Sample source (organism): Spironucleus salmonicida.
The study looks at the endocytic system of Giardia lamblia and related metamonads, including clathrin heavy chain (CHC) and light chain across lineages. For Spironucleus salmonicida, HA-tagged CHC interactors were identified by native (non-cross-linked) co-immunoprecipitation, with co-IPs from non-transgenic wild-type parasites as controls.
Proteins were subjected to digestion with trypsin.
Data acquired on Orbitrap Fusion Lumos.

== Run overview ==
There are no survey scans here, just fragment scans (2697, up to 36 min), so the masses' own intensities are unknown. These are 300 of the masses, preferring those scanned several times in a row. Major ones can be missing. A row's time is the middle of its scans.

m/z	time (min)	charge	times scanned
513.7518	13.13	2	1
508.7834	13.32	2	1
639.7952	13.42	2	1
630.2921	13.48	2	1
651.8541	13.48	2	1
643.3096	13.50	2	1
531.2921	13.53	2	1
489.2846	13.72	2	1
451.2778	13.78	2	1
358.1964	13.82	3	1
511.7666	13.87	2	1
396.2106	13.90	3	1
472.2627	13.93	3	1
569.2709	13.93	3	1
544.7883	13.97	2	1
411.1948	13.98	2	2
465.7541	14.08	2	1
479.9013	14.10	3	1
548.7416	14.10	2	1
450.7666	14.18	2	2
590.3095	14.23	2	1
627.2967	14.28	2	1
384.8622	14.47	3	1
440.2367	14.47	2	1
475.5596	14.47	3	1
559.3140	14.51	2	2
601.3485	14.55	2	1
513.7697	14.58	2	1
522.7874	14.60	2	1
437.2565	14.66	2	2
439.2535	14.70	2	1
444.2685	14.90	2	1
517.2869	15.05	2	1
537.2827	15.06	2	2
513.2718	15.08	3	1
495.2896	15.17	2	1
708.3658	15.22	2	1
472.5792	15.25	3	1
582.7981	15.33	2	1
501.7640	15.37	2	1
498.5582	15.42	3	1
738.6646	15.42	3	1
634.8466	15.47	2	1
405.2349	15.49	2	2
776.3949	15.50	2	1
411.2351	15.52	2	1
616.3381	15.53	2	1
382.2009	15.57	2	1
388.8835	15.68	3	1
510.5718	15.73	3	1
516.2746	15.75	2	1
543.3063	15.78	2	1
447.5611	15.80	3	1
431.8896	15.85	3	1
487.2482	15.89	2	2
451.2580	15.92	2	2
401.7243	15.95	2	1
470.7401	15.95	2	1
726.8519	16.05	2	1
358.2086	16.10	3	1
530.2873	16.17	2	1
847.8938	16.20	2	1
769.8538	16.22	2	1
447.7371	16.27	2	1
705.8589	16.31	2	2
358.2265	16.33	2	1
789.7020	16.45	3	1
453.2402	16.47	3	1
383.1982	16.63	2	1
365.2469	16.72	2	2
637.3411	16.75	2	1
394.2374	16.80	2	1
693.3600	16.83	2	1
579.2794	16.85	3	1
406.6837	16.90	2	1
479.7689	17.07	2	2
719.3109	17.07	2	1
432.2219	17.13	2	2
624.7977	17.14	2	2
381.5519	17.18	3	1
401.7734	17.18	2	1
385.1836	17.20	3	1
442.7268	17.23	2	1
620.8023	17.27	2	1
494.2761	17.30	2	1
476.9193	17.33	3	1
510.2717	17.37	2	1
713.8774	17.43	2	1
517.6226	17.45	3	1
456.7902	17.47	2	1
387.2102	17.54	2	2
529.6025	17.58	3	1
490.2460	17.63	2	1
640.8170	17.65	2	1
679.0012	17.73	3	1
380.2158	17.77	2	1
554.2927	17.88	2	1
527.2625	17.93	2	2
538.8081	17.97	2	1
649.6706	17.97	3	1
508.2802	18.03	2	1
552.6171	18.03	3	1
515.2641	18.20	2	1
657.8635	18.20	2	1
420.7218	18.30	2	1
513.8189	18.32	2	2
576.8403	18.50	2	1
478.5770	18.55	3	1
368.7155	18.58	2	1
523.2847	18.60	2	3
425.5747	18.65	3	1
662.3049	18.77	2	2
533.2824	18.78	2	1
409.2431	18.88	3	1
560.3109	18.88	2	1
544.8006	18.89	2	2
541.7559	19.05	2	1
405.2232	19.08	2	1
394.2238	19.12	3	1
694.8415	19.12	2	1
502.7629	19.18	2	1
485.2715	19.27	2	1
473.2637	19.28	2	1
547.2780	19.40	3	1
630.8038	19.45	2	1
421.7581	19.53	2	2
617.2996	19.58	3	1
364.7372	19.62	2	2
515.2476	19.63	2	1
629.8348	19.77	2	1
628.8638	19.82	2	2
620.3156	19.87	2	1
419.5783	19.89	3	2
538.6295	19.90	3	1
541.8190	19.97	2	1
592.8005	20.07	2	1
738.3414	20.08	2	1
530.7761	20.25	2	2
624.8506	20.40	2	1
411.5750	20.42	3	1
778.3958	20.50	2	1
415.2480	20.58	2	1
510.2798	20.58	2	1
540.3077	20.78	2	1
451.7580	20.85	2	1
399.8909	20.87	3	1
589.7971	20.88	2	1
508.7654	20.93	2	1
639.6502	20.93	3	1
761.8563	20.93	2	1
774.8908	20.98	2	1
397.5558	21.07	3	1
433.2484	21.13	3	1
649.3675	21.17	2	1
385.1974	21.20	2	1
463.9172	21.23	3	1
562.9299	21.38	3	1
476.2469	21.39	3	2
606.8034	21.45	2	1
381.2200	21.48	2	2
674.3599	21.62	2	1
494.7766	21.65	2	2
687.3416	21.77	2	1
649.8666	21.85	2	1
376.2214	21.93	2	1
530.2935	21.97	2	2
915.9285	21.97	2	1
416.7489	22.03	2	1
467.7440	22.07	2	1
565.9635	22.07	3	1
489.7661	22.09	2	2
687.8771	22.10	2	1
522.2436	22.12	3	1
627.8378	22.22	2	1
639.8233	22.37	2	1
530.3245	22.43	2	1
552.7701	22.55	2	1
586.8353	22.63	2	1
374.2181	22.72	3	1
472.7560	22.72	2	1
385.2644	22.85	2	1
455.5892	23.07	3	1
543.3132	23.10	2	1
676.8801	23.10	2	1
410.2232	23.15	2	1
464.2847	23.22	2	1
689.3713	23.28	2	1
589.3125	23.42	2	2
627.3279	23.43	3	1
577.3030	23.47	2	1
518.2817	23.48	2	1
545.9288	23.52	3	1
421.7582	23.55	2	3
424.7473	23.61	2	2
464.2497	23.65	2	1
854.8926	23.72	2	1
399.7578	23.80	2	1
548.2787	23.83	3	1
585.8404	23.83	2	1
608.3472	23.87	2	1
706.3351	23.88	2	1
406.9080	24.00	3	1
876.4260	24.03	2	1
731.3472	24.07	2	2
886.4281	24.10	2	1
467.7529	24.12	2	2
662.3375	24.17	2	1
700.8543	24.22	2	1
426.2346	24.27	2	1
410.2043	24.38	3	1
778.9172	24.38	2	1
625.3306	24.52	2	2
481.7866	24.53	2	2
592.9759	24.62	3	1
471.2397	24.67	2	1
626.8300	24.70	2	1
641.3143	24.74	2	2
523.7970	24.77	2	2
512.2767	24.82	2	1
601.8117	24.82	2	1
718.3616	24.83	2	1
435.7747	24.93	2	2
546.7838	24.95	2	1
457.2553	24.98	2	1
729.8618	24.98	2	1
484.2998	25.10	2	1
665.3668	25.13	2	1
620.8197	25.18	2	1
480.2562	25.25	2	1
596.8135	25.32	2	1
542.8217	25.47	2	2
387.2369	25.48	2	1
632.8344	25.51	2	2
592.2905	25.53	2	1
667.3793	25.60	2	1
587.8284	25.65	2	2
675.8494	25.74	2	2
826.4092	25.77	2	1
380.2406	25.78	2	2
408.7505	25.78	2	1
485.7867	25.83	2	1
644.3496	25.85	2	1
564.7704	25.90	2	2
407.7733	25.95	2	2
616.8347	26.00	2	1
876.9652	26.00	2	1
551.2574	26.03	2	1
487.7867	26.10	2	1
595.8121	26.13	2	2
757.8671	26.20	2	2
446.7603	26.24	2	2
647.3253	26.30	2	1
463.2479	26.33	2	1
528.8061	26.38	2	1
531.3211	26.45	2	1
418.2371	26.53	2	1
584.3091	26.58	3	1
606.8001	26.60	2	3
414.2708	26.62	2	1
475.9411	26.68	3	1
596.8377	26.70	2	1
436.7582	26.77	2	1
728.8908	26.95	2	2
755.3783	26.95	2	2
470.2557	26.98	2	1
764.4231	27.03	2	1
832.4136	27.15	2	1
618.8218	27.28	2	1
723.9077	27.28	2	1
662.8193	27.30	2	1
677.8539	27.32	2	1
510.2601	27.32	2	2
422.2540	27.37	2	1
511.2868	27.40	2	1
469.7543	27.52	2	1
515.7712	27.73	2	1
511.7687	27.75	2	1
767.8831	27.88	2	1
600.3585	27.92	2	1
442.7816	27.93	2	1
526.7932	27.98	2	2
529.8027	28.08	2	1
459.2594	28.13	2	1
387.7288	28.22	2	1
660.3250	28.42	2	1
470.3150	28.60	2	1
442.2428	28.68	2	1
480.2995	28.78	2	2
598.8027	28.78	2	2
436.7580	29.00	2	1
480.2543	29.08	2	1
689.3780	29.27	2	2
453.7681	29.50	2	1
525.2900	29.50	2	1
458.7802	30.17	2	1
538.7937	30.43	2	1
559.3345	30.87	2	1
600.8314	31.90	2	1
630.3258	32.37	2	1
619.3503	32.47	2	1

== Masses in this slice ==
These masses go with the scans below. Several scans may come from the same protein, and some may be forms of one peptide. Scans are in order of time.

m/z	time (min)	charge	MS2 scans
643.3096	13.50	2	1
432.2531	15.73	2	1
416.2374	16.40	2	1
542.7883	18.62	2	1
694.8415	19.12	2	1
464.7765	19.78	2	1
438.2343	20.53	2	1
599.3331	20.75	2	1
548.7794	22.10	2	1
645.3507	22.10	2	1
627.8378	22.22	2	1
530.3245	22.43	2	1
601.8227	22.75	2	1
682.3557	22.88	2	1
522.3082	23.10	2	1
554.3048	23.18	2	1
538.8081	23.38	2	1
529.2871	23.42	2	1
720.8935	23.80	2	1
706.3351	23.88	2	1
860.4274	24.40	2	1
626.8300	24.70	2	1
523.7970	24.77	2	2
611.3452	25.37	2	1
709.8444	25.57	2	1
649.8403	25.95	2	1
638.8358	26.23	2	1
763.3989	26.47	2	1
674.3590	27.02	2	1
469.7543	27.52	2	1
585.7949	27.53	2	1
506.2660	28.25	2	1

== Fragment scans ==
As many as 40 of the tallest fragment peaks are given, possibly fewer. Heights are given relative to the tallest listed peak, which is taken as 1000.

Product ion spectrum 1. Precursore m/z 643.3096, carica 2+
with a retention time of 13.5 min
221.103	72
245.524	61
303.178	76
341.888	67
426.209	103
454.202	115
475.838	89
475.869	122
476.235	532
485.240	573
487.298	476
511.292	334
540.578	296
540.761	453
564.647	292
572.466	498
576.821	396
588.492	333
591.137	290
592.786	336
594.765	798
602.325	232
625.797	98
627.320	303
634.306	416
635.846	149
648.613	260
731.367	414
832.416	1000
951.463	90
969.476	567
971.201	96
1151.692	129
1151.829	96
Interpretation: TSQHTEDAIQR
Confidence in the match: 99%
Source protein: Fibronectin-binding protein A N-terminus (FbpA) domain-containing protein (SS50377_16220, V6LHX3)
Annotated peaks:
ion	m/z
y2+	303.18
y4+	487.30
y5+	602.33
y6+	731.37
y7+	832.42
y8+	969.48
y8++	485.24
y10++	592.79
b4+	454.20
y8-H2O+	951.46
y8-H2O++	476.24
y9-NH3++	540.76
a4+	426.21
prec-H2O++	634.31

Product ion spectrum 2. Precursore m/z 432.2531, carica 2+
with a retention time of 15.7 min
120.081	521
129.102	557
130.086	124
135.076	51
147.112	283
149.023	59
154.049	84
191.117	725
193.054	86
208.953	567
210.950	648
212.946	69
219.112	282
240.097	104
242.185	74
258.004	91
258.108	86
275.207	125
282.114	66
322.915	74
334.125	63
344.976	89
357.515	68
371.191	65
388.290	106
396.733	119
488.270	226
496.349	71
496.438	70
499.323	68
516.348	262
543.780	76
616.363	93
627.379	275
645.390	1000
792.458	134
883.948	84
Interpretation: AFEQLKK
Confidence in the match: 99%
Source protein: Acetyl-CoA synthetase (SS50377_17557, K7R1J6)
Annotated peaks:
ion	m/z
y1+	147.11
y2+	275.21
y3+	388.29
y4+	516.35
y5+	645.39
y6+	792.46
y6++	396.73
b2+	219.11
y1-H2O+	129.10
y1-NH3+	130.09
y4-NH3+	499.32
y5-H2O+	627.38
a2+	191.12
internal-EQ-H2O	240.10
internal-LK	242.19
internal-EQ	258.11
internal-EQL	371.19
immonium F	120.08

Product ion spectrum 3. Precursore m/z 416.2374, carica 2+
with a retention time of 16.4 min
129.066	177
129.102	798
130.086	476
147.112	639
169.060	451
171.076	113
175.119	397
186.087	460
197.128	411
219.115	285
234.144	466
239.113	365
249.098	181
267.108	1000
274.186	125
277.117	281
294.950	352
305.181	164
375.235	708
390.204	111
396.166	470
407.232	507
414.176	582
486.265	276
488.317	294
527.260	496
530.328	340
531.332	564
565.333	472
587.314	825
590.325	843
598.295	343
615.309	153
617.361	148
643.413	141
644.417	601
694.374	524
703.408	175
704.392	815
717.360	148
Interpretation: QLSQLSR
Confidence in the match: 75%
Competing matches: something unlisted (25%)
Source protein: Uncharacterized protein (SS50377_24281, A0A9P8RZ60), if the peptide is right
Annotated peaks:
ion	m/z
y1+	175.12
y3+	375.24
y5+	590.33
y6+	703.41
y4-NH3+	486.27
prec-H2O++	407.23

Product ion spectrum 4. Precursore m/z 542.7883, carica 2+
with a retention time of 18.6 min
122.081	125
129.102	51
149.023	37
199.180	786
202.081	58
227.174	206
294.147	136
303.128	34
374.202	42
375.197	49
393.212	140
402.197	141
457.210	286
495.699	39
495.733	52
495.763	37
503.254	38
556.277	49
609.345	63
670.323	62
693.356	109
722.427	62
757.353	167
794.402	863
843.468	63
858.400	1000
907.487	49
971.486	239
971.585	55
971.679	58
Interpretation: IITSNVYM(ox)K
Confidence in the match: 99%
Source protein: Fibronectin-binding protein A N-terminus (FbpA) domain-containing protein (SS50377_16220, V6LHX3)
Annotated peaks:
ion	m/z
y2+	294.15
y3+	457.21
y4+	556.28
y5+	670.32
y6+	757.35
y7+	858.40
y8+	971.49
b2+	227.17
y1-H2O+	129.10
y3-CH4SO+	393.21
y6-CH4SO+	693.36
y7-CH4SO+	794.40
y8-CH4SO+	907.49
a2+	199.18
internal-SN	202.08
internal-TSN	303.13
internal-TSNV	402.20

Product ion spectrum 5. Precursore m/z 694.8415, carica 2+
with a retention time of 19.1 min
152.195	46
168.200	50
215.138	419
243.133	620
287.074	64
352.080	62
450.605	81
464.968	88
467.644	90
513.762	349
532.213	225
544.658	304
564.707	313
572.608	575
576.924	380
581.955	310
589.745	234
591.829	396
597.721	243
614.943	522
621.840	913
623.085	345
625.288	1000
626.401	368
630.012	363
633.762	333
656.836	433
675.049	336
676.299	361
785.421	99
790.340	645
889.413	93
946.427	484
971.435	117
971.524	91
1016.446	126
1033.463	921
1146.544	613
Interpretation: IEISGVNGNGSGRE
Confidence in the match: 90%
Source protein: Structural maintenance of chromosomes protein (SS50377_17948, V6LPH9)
Annotated peaks:
ion	m/z
y7+	676.30
y8+	790.34
y9+	889.41
y10+	946.43
y11+	1033.46
y12+	1146.54
b2+	243.13
y11-NH3+	1016.45
a2+	215.14

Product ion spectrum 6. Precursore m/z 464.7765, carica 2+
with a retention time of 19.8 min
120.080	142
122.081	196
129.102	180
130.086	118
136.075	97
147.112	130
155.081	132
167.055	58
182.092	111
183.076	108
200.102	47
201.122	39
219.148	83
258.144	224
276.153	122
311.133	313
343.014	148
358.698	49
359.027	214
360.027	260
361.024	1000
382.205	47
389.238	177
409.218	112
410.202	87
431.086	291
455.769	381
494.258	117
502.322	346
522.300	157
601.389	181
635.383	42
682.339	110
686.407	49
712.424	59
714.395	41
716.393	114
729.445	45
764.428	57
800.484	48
Interpretation: QAQVLLEK
Confidence in the match: 99%
Source protein: Uncharacterized protein (SS50377_24281, A0A9P8RZ60)
Annotated peaks:
ion	m/z
y1+	147.11
y2+	276.15
y3+	389.24
y4+	502.32
y5+	601.39
y6+	729.45
y7+	800.48
b2+	200.10
y1-H2O+	129.10
y1-NH3+	130.09
y2-H2O+	258.14
y6-NH3+	712.42
b2-H2O+	182.09
b2-NH3+	183.08
b3-NH3+	311.13
b4-H2O+	409.22
b4-NH3+	410.20
b5-H2O+	522.30
b6-H2O+	635.38
b7-H2O+	764.43
prec-H2O++	455.77

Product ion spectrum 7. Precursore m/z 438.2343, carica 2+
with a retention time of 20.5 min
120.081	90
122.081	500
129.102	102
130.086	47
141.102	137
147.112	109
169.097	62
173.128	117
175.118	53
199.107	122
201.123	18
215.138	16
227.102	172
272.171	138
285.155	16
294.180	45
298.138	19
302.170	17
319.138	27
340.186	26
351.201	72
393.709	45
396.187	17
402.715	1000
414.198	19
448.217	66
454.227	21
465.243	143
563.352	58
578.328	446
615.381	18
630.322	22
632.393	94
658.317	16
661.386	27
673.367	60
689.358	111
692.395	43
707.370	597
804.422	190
Interpretation: APEINGFK
Confidence in the match: 99%
Source protein: Acetyl-CoA synthetase (SS50377_17557, K7R1J6)
Annotated peaks:
ion	m/z
y1+	147.11
y2+	294.18
y3+	351.20
y4+	465.24
y5+	578.33
y6+	707.37
y7+	804.42
y7++	402.72
b2+	169.10
b3+	298.14
y1-H2O+	129.10
y1-NH3+	130.09
y4-NH3+	448.22
y6-H2O+	689.36
y7-H2O++	393.71
a2+	141.10
internal-PE-CO	199.11
internal-PE	227.10
internal-ING	285.16
internal-NGF	319.14
internal-PEI	340.19
internal-EING	414.20
internal-PEIN	454.23
internal-PEINGF	658.32
immonium F	120.08

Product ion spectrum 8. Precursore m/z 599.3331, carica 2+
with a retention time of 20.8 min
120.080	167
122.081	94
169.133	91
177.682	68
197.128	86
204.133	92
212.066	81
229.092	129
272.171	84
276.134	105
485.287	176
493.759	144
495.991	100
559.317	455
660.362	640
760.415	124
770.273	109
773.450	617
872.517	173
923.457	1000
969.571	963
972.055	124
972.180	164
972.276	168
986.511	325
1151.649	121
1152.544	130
Interpretation: NNPVLTGAAGVGK
Confidence in the match: 99%
Source protein: ClpB protein (SS50377_15700, V6LIM3)
Annotated peaks:
ion	m/z
y2+	204.13
y7+	559.32
y8+	660.36
y9+	773.45
y10+	872.52
y11+	969.57
y11++	485.29
b2+	229.09
b2-NH3+	212.07
internal-PV-CO	169.13
internal-PV	197.13

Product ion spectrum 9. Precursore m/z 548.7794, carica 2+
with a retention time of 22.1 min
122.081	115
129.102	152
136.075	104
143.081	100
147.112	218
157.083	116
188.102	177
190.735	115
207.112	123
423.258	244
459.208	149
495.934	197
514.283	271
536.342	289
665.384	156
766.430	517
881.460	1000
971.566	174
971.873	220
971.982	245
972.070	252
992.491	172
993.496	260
Interpretation: NTDTELYLK
Confidence in the match: 99%
Source protein: Uncharacterized protein (SS50377_24281, A0A9P8RZ60)
Annotated peaks:
ion	m/z
y1+	147.11
y3+	423.26
y4+	536.34
y5+	665.38
y6+	766.43
y7+	881.46
y1-H2O+	129.10
a2+	188.10
internal-DTEL	459.21
immonium Y	136.08

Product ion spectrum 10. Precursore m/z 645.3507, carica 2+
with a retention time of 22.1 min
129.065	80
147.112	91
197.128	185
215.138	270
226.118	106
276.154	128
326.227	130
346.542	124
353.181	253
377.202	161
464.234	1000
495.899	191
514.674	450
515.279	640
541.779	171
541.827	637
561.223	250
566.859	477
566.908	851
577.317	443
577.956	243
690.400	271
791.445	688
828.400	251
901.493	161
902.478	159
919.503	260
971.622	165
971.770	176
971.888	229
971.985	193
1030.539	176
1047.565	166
Interpretation: ELQQTLISTEK
Confidence in the match: 99%
Source protein: Structural maintenance of chromosomes protein (SS50377_17948, V6LPH9)
Annotated peaks:
ion	m/z
y1+	147.11
y2+	276.15
y3+	377.20
y4+	464.23
y5+	577.32
y6+	690.40
y7+	791.45
y8+	919.50
y9+	1047.57
y8-H2O+	901.49
y8-NH3+	902.48
y9-NH3+	1030.54
y9-H2O++	515.28
b3-H2O+	353.18
a2+	215.14

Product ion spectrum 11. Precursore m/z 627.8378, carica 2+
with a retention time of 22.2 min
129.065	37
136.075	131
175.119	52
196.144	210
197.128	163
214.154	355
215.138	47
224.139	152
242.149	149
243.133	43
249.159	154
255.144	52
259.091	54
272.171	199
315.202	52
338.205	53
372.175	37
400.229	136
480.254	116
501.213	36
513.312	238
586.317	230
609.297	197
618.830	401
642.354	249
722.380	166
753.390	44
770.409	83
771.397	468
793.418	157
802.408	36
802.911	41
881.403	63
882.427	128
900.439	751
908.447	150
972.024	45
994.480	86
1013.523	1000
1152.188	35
Interpretation: QIIEEEIQPR
Confidence in the match: 99%
Source protein: Structural maintenance of chromosomes protein (SS50377_17948, V6LPH9)
Annotated peaks:
ion	m/z
y1+	175.12
y2+	272.17
y3+	400.23
y4+	513.31
y5+	642.35
y6+	771.40
y7+	900.44
y8+	1013.52
b2+	242.15
y2-NH3+	255.14
y6-H2O+	753.39
y7-H2O+	882.43
b2-H2O+	224.14
b3-NH3+	338.21
a2+	214.15
prec-H2O++	618.83
internal-IE-CO	215.14
internal-IE	243.13
internal-EE	259.09
internal-IEE	372.18

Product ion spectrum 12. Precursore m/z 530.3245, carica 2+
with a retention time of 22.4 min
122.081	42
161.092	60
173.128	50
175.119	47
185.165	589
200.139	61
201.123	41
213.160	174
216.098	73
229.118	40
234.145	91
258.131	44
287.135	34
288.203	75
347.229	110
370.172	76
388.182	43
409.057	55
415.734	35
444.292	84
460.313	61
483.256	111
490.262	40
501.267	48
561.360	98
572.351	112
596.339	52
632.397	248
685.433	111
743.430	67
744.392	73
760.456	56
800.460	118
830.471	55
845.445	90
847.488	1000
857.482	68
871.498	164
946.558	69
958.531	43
Interpretation: LVSQATILSK
Confidence in the match: 99%
Source protein: Structural maintenance of chromosomes protein (SS50377_17948, V6LPH9)
Annotated peaks:
ion	m/z
y2+	234.15
y3+	347.23
y4+	460.31
y5+	561.36
y6+	632.40
y7+	760.46
y8+	847.49
y9+	946.56
b2+	213.16
y7-NH3+	743.43
y8-NH3++	415.73
a2+	185.17
internal-LS-CO	173.13
internal-LS	201.12
internal-SQ	216.10
internal-SQA	287.14
internal-SQAT	388.18
Looks chimeric with: TSADLQGVIR (2+), giving y1+ 175.12, y2+ 288.20, y4+ 444.29, y5+ 572.35, y6+ 685.43, y7+ 800.46, y8+ 871.50, y9+ 958.53

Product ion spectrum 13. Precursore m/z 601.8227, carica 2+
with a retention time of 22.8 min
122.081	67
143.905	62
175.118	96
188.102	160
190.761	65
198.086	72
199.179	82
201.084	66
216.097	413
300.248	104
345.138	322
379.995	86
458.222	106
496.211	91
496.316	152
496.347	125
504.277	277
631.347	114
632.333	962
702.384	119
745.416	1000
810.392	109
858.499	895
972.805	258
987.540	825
Interpretation: NTELIQVTER
Confidence in the match: 99%
Source protein: Structural maintenance of chromosomes protein (SS50377_17948, V6LPH9)
Annotated peaks:
ion	m/z
y1+	175.12
y4+	504.28
y5+	632.33
y6+	745.42
y7+	858.50
y8+	987.54
b2+	216.10
b3+	345.14
b4+	458.22
b2-H2O+	198.09
a2+	188.10

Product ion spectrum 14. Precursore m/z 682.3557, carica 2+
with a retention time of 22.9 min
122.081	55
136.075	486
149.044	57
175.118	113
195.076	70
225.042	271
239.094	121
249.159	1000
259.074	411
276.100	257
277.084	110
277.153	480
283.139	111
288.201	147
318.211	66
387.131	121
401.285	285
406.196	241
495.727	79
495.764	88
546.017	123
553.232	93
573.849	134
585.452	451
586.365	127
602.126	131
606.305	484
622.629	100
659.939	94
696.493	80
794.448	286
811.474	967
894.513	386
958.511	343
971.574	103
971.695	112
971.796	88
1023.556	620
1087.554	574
Interpretation: YLEM(ox)QPGQIIR
Confidence in the match: 99%
Source protein: Fibronectin-binding protein A N-terminus (FbpA) domain-containing protein (SS50377_16220, V6LHX3)
Annotated peaks:
ion	m/z
y1+	175.12
y2+	288.20
y3+	401.29
y5+	586.37
y7+	811.47
y8+	958.51
y9+	1087.55
b2+	277.15
b3+	406.20
b4+	553.23
y7-NH3+	794.45
y8-CH4SO+	894.51
y9-CH4SO+	1023.56
a2+	249.16
internal-EM(ox)-H2O	259.07
internal-M(ox)Q	276.10
internal-EM(ox)	277.08
internal-QPG	283.14
immonium Y	136.08

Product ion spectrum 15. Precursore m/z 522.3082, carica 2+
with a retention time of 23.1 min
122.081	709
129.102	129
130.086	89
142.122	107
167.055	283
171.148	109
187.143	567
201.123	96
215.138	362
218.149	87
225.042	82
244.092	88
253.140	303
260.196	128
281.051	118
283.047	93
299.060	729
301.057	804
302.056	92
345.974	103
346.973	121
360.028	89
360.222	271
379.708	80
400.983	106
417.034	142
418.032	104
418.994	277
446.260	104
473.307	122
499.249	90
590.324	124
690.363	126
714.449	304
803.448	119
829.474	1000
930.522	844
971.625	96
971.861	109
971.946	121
Interpretation: ITDGALIAAAK
Confidence in the match: 99%
Source protein: ClpB protein (SS50377_15700, V6LIM3)
Annotated peaks:
ion	m/z
y2+	218.15
y4+	360.22
y5+	473.31
y8+	714.45
y9+	829.47
y10+	930.52
b2+	215.14
y1-H2O+	129.10
y1-NH3+	130.09
y2-NH3+	201.12
a2+	187.14
internal-DGA	244.09

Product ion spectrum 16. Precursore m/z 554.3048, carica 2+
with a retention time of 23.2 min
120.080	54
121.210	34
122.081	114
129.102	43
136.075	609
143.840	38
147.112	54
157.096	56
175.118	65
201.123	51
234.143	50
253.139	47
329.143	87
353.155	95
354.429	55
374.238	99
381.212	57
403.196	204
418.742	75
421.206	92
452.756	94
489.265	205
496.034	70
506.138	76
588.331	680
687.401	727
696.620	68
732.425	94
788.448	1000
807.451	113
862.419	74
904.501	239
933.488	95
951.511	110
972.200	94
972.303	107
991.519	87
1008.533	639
Interpretation: VGYTVVDNIK
Confidence in the match: 99%
Source protein: Acetyl-CoA synthetase (SS50377_17557, K7R1J6)
Annotated peaks:
ion	m/z
y1+	147.11
y3+	374.24
y4+	489.27
y5+	588.33
y6+	687.40
y7+	788.45
y8+	951.51
y9+	1008.53
b2+	157.10
b4+	421.21
b4-H2O+	403.20
a2+	129.10
internal-TV	201.12
internal-VDN	329.14
immonium Y	136.08

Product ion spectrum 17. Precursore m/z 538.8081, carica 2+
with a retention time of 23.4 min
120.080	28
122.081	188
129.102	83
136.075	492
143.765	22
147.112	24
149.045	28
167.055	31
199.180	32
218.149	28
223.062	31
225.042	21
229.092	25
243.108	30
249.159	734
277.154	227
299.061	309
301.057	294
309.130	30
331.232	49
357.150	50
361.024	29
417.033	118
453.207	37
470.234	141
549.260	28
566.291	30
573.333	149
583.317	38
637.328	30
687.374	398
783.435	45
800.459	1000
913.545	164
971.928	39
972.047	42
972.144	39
Interpretation: YLLNNQLAK
Confidence in the match: 99%
Source protein: Structural maintenance of chromosomes protein (SS50377_17948, V6LPH9)
Annotated peaks:
ion	m/z
y1+	147.11
y2+	218.15
y3+	331.23
y5+	573.33
y6+	687.37
y7+	800.46
y8+	913.55
b2+	277.15
y1-H2O+	129.10
y7-NH3+	783.44
a2+	249.16
internal-NN	229.09
internal-NQ	243.11
internal-NNQ	357.15
internal-LNNQ	470.23
immonium Y	136.08

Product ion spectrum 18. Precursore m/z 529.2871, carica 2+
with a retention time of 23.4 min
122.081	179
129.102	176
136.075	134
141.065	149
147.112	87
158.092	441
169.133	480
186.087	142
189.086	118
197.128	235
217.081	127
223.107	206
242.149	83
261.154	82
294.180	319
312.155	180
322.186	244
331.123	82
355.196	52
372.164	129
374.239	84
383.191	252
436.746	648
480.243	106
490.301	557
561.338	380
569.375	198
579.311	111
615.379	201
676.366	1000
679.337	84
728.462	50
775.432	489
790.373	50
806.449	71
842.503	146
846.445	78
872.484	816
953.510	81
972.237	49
Interpretation: NAPVDAPVFK
Confidence in the match: 99%
Source protein: 60S ribosomal protein L18a (SS50377_11538, V6LVQ9)
Annotated peaks:
ion	m/z
y1+	147.11
y2+	294.18
y4+	490.30
y5+	561.34
y6+	676.37
y7+	775.43
y8+	872.48
y8++	436.75
b2+	186.09
y1-H2O+	129.10
a2+	158.09
internal-PV-CO	169.13
internal-PV	197.13
internal-PVD	312.16
internal-APVD	383.19
internal-PVDAP	480.24
internal-PVDAPV	579.31
Looks chimeric with: SENILQINK (2+), giving b2+ 217.08, y2+ 261.15, b3+ 331.12, y3+ 374.24, y5+ 615.38, y6+ 728.46, y7+ 842.50

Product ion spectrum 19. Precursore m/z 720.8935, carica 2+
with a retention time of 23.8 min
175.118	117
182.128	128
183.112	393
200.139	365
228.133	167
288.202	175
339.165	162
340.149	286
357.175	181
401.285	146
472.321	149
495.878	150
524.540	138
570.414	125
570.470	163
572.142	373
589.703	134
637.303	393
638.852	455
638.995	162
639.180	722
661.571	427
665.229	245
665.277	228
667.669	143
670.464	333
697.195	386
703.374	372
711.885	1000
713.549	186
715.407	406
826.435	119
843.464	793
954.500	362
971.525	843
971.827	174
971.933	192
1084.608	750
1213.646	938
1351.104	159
Interpretation: QVELQQNEAILR
Confidence in the match: 99%
Source protein: Structural maintenance of chromosomes protein (SS50377_17948, V6LPH9)
Annotated peaks:
ion	m/z
y1+	175.12
y2+	288.20
y3+	401.29
y4+	472.32
y6+	715.41
y7+	843.46
y8+	971.53
y9+	1084.61
y10+	1213.65
b2+	228.13
b3+	357.18
y7-NH3+	826.44
y8-NH3+	954.50
b3-H2O+	339.17
b3-NH3+	340.15
a2+	200.14
prec-H2O++	711.89

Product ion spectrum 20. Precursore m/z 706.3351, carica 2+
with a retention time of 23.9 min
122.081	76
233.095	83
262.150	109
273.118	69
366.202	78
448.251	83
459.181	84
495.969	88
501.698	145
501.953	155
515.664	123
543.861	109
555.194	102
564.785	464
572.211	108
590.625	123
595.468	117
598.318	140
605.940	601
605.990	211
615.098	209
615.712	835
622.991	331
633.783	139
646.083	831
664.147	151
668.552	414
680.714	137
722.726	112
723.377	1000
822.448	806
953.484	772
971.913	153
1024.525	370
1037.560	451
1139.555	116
Interpretation: TGNDAMVFQSVSR
Confidence in the match: 99%
Source protein: T-complex protein 1 subunit gamma (SS50377_18870, V6LBA5)
Annotated peaks:
ion	m/z
y2+	262.15
y4+	448.25
y6+	723.38
y7+	822.45
y8+	953.48
y9+	1024.53
y10+	1139.56
b3+	273.12
b5+	459.18
b6-H2O+	572.21

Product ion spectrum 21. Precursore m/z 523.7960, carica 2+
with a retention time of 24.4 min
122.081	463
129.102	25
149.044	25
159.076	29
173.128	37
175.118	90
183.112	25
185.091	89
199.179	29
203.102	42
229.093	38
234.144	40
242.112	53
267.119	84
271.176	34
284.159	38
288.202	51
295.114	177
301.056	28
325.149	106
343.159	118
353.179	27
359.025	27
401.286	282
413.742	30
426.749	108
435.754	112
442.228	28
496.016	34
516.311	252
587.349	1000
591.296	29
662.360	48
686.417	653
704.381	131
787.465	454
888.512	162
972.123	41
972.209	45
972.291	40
Interpretation: ASTTVADIIR
Confidence in the match: 99%
Source protein: T-complex protein 1 subunit gamma (SS50377_18870, V6LBA5)
Annotated peaks:
ion	m/z
y1+	175.12
y2+	288.20
y3+	401.29
y4+	516.31
y5+	587.35
y6+	686.42
y7+	787.47
y8+	888.51
b2+	159.08
y2-NH3+	271.18
y8-H2O++	435.75
b3-H2O+	242.11
b4-H2O+	343.16
b5-H2O+	442.23
internal-TT-H2O	185.09
internal-TT	203.10

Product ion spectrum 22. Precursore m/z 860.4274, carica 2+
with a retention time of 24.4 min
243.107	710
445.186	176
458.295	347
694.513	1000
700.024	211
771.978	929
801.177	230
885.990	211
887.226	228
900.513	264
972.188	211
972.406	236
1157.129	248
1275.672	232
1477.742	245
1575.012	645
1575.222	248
Interpretation: NQMAFNNNIQSPITK
Confidence in the match: 90%
Source protein: Uncharacterized protein (SS50377_13351, V6LPE2)
Annotated peaks:
ion	m/z
y4+	458.30
y8+	900.51
y11+	1275.67
y13+	1477.74
b2+	243.11
b4+	445.19

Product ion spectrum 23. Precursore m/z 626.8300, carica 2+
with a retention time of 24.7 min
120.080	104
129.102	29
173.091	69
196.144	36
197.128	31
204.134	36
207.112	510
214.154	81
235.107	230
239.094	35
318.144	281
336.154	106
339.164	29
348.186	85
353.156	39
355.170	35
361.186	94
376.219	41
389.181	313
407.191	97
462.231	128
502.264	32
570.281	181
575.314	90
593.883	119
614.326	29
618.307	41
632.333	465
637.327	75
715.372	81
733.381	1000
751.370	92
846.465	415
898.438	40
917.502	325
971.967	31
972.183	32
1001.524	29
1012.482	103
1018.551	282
Interpretation: SFTAITGLNGSGK
Confidence in the match: 99%
Source protein: Structural maintenance of chromosomes protein (SS50377_17948, V6LPH9)
Annotated peaks:
ion	m/z
y2+	204.13
y4+	348.19
y5+	462.23
y6+	575.31
y7+	632.33
y8+	733.38
y9+	846.47
y10+	917.50
y11+	1018.55
b2+	235.11
b3+	336.15
b4+	407.19
y1-H2O+	129.10
y7-H2O+	614.33
y8-H2O+	715.37
y11-NH3+	1001.52
b3-H2O+	318.14
b4-H2O+	389.18
b5-H2O+	502.26
a2+	207.11
internal-TA	173.09
immonium F	120.08

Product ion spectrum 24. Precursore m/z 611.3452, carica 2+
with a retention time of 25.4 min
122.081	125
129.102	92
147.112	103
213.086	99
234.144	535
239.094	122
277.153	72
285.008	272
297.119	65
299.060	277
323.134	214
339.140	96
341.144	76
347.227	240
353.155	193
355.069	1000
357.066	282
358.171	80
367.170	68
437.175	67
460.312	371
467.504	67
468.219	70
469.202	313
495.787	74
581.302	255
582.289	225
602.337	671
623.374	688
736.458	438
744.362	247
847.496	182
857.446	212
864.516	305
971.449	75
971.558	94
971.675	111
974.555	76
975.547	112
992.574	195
Interpretation: QTQQLYLLSK
Confidence in the match: 99%
Source protein: Uncharacterized protein (SS50377_13351, V6LPE2)
Annotated peaks:
ion	m/z
y1+	147.11
y2+	234.14
y3+	347.23
y4+	460.31
y5+	623.37
y6+	736.46
y7+	864.52
y8+	992.57
b3+	358.17
y1-H2O+	129.10
y7-NH3+	847.50
y8-H2O+	974.56
y8-NH3+	975.55
b2-NH3+	213.09
b3-NH3+	341.14
b4-H2O+	468.22
b4-NH3+	469.20
b5-H2O+	581.30
b5-NH3+	582.29
b6-H2O+	744.36
b7-H2O+	857.45
prec-H2O++	602.34
internal-LY	277.15

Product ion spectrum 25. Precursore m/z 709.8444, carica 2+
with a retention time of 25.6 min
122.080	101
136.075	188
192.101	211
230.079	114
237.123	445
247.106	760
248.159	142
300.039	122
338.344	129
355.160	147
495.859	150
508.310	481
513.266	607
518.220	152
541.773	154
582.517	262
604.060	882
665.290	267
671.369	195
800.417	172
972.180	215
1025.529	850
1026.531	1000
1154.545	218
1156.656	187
Interpretation: YTEPQEYFITK
Confidence in the match: 99%
Source protein: Fibronectin-binding protein A N-terminus (FbpA) domain-containing protein (SS50377_16220, V6LHX3)
Annotated peaks:
ion	m/z
y2+	248.16
y4+	508.31
y5+	671.37
y6+	800.42
y8+	1025.53
y8++	513.27
b2-H2O+	247.11
a2+	237.12
internal-EPQ	355.16
internal-PQEY	518.22
internal-PQEYF	665.29
immonium Y	136.08
y8+ M+1	1026.53

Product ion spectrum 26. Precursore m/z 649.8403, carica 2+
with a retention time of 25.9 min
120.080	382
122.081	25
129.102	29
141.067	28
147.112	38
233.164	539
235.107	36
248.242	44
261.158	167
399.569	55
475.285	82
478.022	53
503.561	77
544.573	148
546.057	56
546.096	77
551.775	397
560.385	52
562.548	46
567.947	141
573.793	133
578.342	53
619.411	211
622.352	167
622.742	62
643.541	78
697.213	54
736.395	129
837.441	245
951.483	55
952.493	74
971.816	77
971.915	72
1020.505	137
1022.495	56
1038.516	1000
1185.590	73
Interpretation: LFSNTNFNTLK
Confidence in the match: 99%
Source protein: Acetyl-CoA synthetase (SS50377_17557, K7R1J6)
Annotated peaks:
ion	m/z
y1+	147.11
y4+	475.29
y5+	622.35
y6+	736.40
y7+	837.44
y8+	951.48
y9+	1038.52
y10+	1185.59
b2+	261.16
y1-H2O+	129.10
y9-H2O+	1020.51
a2+	233.16
internal-FS	235.11
immonium F	120.08

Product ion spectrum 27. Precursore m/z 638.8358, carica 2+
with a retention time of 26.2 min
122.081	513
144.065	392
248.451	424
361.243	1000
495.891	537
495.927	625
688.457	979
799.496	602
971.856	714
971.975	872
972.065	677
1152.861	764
Interpretation: DTEDQLTILTK
Confidence in the match: 60%
Competing matches: something unlisted (40%)
Source protein: Fibronectin-binding protein A N-terminus (FbpA) domain-containing protein (SS50377_16220, V6LHX3), if the peptide is right
Annotated peaks:
ion	m/z
y3+	361.24
y6+	688.46
y7-NH3+	799.50

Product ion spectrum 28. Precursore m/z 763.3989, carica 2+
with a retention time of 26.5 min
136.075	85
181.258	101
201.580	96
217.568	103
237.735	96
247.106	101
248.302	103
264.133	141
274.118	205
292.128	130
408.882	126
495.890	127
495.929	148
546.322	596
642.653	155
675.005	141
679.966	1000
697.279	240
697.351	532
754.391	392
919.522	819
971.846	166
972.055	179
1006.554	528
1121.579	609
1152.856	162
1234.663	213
Interpretation: QYLDSPYITQGIK
Confidence in the match: 90%
Source protein: Fibronectin-binding protein A N-terminus (FbpA) domain-containing protein (SS50377_16220, V6LHX3)
Annotated peaks:
ion	m/z
y5+	546.32
y8+	919.52
y9+	1006.55
y10+	1121.58
y11+	1234.66
b2+	292.13
b2-H2O+	274.12
a2+	264.13
prec-H2O++	754.39
immonium Y	136.08

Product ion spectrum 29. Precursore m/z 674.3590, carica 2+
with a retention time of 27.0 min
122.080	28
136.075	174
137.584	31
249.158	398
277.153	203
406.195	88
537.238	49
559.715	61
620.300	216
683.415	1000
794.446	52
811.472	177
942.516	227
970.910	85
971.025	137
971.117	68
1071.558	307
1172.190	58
Against scan 14, the neutral mass is about 15.99 Da lighter. Recurring here: that scan's b2+, b3+ and y7+. Shifted by that mass: scan 14's b4+ to 537.24, y8+ to 942.52, y9+ to 1071.56.
Interpretation: YLEMQPGQIIR
Confidence in the match: 90%
Source protein: Fibronectin-binding protein A N-terminus (FbpA) domain-containing protein (SS50377_16220, V6LHX3)
Annotated peaks:
ion	m/z
y6+	683.42
y7+	811.47
y8+	942.52
y9+	1071.56
b2+	277.15
b3+	406.20
b4+	537.24
y7-NH3+	794.45
a2+	249.16
immonium Y	136.08

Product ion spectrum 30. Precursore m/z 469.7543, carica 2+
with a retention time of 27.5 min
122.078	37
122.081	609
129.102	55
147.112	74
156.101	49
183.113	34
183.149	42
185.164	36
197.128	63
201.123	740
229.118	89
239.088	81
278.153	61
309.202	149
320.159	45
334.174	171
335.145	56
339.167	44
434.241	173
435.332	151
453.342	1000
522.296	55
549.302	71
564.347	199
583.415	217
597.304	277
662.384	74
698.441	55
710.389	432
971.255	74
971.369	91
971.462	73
Interpretation: DILYGVMK
Confidence in the match: 99%
Source protein: Uncharacterized protein (SS50377_13351, V6LPE2)
Annotated peaks:
ion	m/z
y1+	147.11
y2+	278.15
y4+	434.24
y5+	597.30
y6+	710.39
b2+	229.12
y1-H2O+	129.10
a2+	201.12
internal-YGV	320.16
internal-LYG	334.17

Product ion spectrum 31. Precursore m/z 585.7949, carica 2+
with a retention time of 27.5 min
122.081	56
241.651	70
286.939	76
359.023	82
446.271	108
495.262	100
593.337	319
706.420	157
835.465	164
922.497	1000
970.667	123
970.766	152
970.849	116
Interpretation: TM(ox)SELFSLAR
Confidence in the match: 99%
Source protein: Acetyl-CoA synthetase (SS50377_17557, K7R1J6)
Annotated peaks:
ion	m/z
y4+	446.27
y5+	593.34
y6+	706.42
y7+	835.47
y8+	922.50

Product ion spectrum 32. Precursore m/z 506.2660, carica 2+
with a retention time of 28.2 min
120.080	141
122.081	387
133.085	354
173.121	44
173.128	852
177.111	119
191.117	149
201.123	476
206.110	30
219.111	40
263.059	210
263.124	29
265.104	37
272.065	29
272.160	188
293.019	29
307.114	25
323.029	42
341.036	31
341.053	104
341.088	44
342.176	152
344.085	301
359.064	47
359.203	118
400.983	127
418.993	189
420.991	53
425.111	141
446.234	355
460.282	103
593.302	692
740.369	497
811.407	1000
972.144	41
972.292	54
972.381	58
Interpretation: SLAFFSPSR
Confidence in the match: 99%
Source protein: Uncharacterized protein (SS50377_13351, V6LPE2)
Annotated peaks:
ion	m/z
y3+	359.20
y4+	446.23
y5+	593.30
y6+	740.37
y7+	811.41
b2+	201.12
b3+	272.16
y3-NH3+	342.18
a2+	173.13
internal-AF-CO	191.12
internal-AF	219.11
immonium F	120.08

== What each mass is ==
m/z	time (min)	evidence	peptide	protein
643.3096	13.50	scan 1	TSQHTEDAIQR	Fibronectin-binding protein A N-terminus (FbpA) domain-containing protein (V6LHX3)
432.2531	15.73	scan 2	AFEQLKK	Acetyl-CoA synthetase (K7R1J6)
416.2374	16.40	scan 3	QLSQLSR (uncertain)	Uncharacterized protein (A0A9P8RZ60), if the peptide is right
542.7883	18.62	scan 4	IITSNVYM(ox)K	Fibronectin-binding protein A N-terminus (FbpA) domain-containing protein (V6LHX3)
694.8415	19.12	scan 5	IEISGVNGNGSGRE	Structural maintenance of chromosomes protein (V6LPH9)
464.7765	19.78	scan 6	QAQVLLEK	Uncharacterized protein (A0A9P8RZ60)
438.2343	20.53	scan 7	APEINGFK	Acetyl-CoA synthetase (K7R1J6)
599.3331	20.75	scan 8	NNPVLTGAAGVGK	ClpB protein (V6LIM3)
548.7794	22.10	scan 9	NTDTELYLK	Uncharacterized protein (A0A9P8RZ60)
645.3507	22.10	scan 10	ELQQTLISTEK	Structural maintenance of chromosomes protein (V6LPH9)
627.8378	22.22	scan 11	QIIEEEIQPR	Structural maintenance of chromosomes protein (V6LPH9)
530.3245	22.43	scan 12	LVSQATILSK	Structural maintenance of chromosomes protein (V6LPH9)
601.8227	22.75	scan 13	NTELIQVTER	Structural maintenance of chromosomes protein (V6LPH9)
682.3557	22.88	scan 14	YLEM(ox)QPGQIIR	Fibronectin-binding protein A N-terminus (FbpA) domain-containing protein (V6LHX3)
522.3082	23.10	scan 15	ITDGALIAAAK	ClpB protein (V6LIM3)
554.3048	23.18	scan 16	VGYTVVDNIK	Acetyl-CoA synthetase (K7R1J6)
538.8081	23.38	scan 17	YLLNNQLAK	Structural maintenance of chromosomes protein (V6LPH9)
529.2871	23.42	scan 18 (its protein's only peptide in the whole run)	NAPVDAPVFK	60S ribosomal protein L18a (V6LVQ9) (rests on one peptide)
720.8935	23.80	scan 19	QVELQQNEAILR	Structural maintenance of chromosomes protein (V6LPH9)
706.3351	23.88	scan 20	TGNDAMVFQSVSR	T-complex protein 1 subunit gamma (V6LBA5)
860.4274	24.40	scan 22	NQMAFNNNIQSPITK	Uncharacterized protein (V6LPE2)
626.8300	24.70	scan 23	SFTAITGLNGSGK	Structural maintenance of chromosomes protein (V6LPH9)
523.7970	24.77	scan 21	ASTTVADIIR	T-complex protein 1 subunit gamma (V6LBA5)
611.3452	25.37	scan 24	QTQQLYLLSK	Uncharacterized protein (V6LPE2)
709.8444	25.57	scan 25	YTEPQEYFITK	Fibronectin-binding protein A N-terminus (FbpA) domain-containing protein (V6LHX3)
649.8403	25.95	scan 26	LFSNTNFNTLK	Acetyl-CoA synthetase (K7R1J6)
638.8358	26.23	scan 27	DTEDQLTILTK (uncertain)	Fibronectin-binding protein A N-terminus (FbpA) domain-containing protein (V6LHX3), if the peptide is right
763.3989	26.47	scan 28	QYLDSPYITQGIK	Fibronectin-binding protein A N-terminus (FbpA) domain-containing protein (V6LHX3)
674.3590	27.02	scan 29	YLEMQPGQIIR	Fibronectin-binding protein A N-terminus (FbpA) domain-containing protein (V6LHX3)
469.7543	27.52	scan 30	DILYGVMK	Uncharacterized protein (V6LPE2)
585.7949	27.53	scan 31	TM(ox)SELFSLAR	Acetyl-CoA synthetase (K7R1J6)
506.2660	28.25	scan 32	SLAFFSPSR	Uncharacterized protein (V6LPE2)

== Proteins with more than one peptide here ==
- Scans 1, 4, 14, 25, 28 and 29: 5 peptides of Fibronectin-binding protein A N-terminus (FbpA) domain-containing protein (SS50377_16220, V6LHX3). These scans cover residues 136-144, 485-495, 662-672, 862-872 and 886-898 of its 952 residues. Scan 27 may belong here too.
- Scans 2, 7, 16, 26 and 31: 5 peptides of Acetyl-CoA synthetase (SS50377_17557, K7R1J6). These scans cover residues 25-34, 49-56, 277-297 and 645-651 of its 713 residues.
- Scans 5, 10, 11, 12, 13, 17, 19 and 23: 8 peptides of Structural maintenance of chromosomes protein (SS50377_17948, V6LPH9). These scans cover residues 26-38, 115-123, 197-206, 253-264, 332-341, 483-492, 979-989 and 1258-1271 of its 1271 residues.
- Scans 6 and 9: 2 peptides of Uncharacterized protein (SS50377_24281, A0A9P8RZ60). These scans cover residues 495-502 and 1010-1018 of its 1324 residues. Scan 3 may belong here too.
- Scans 8 and 15: 2 peptides of ClpB protein (SS50377_15700, V6LIM3). These scans cover residues 196-208 and 361-371 of its 866 residues.
- Scans 20 and 21: 2 peptides of T-complex protein 1 subunit gamma (SS50377_18870, V6LBA5). These scans cover residues 27-36 and 426-438 of its 526 residues.
- Scans 22, 24, 30 and 32: 4 peptides of Uncharacterized protein (SS50377_13351, V6LPE2). These scans cover residues 223-230, 672-681, 781-789 and 1346-1360 of its 1370 residues.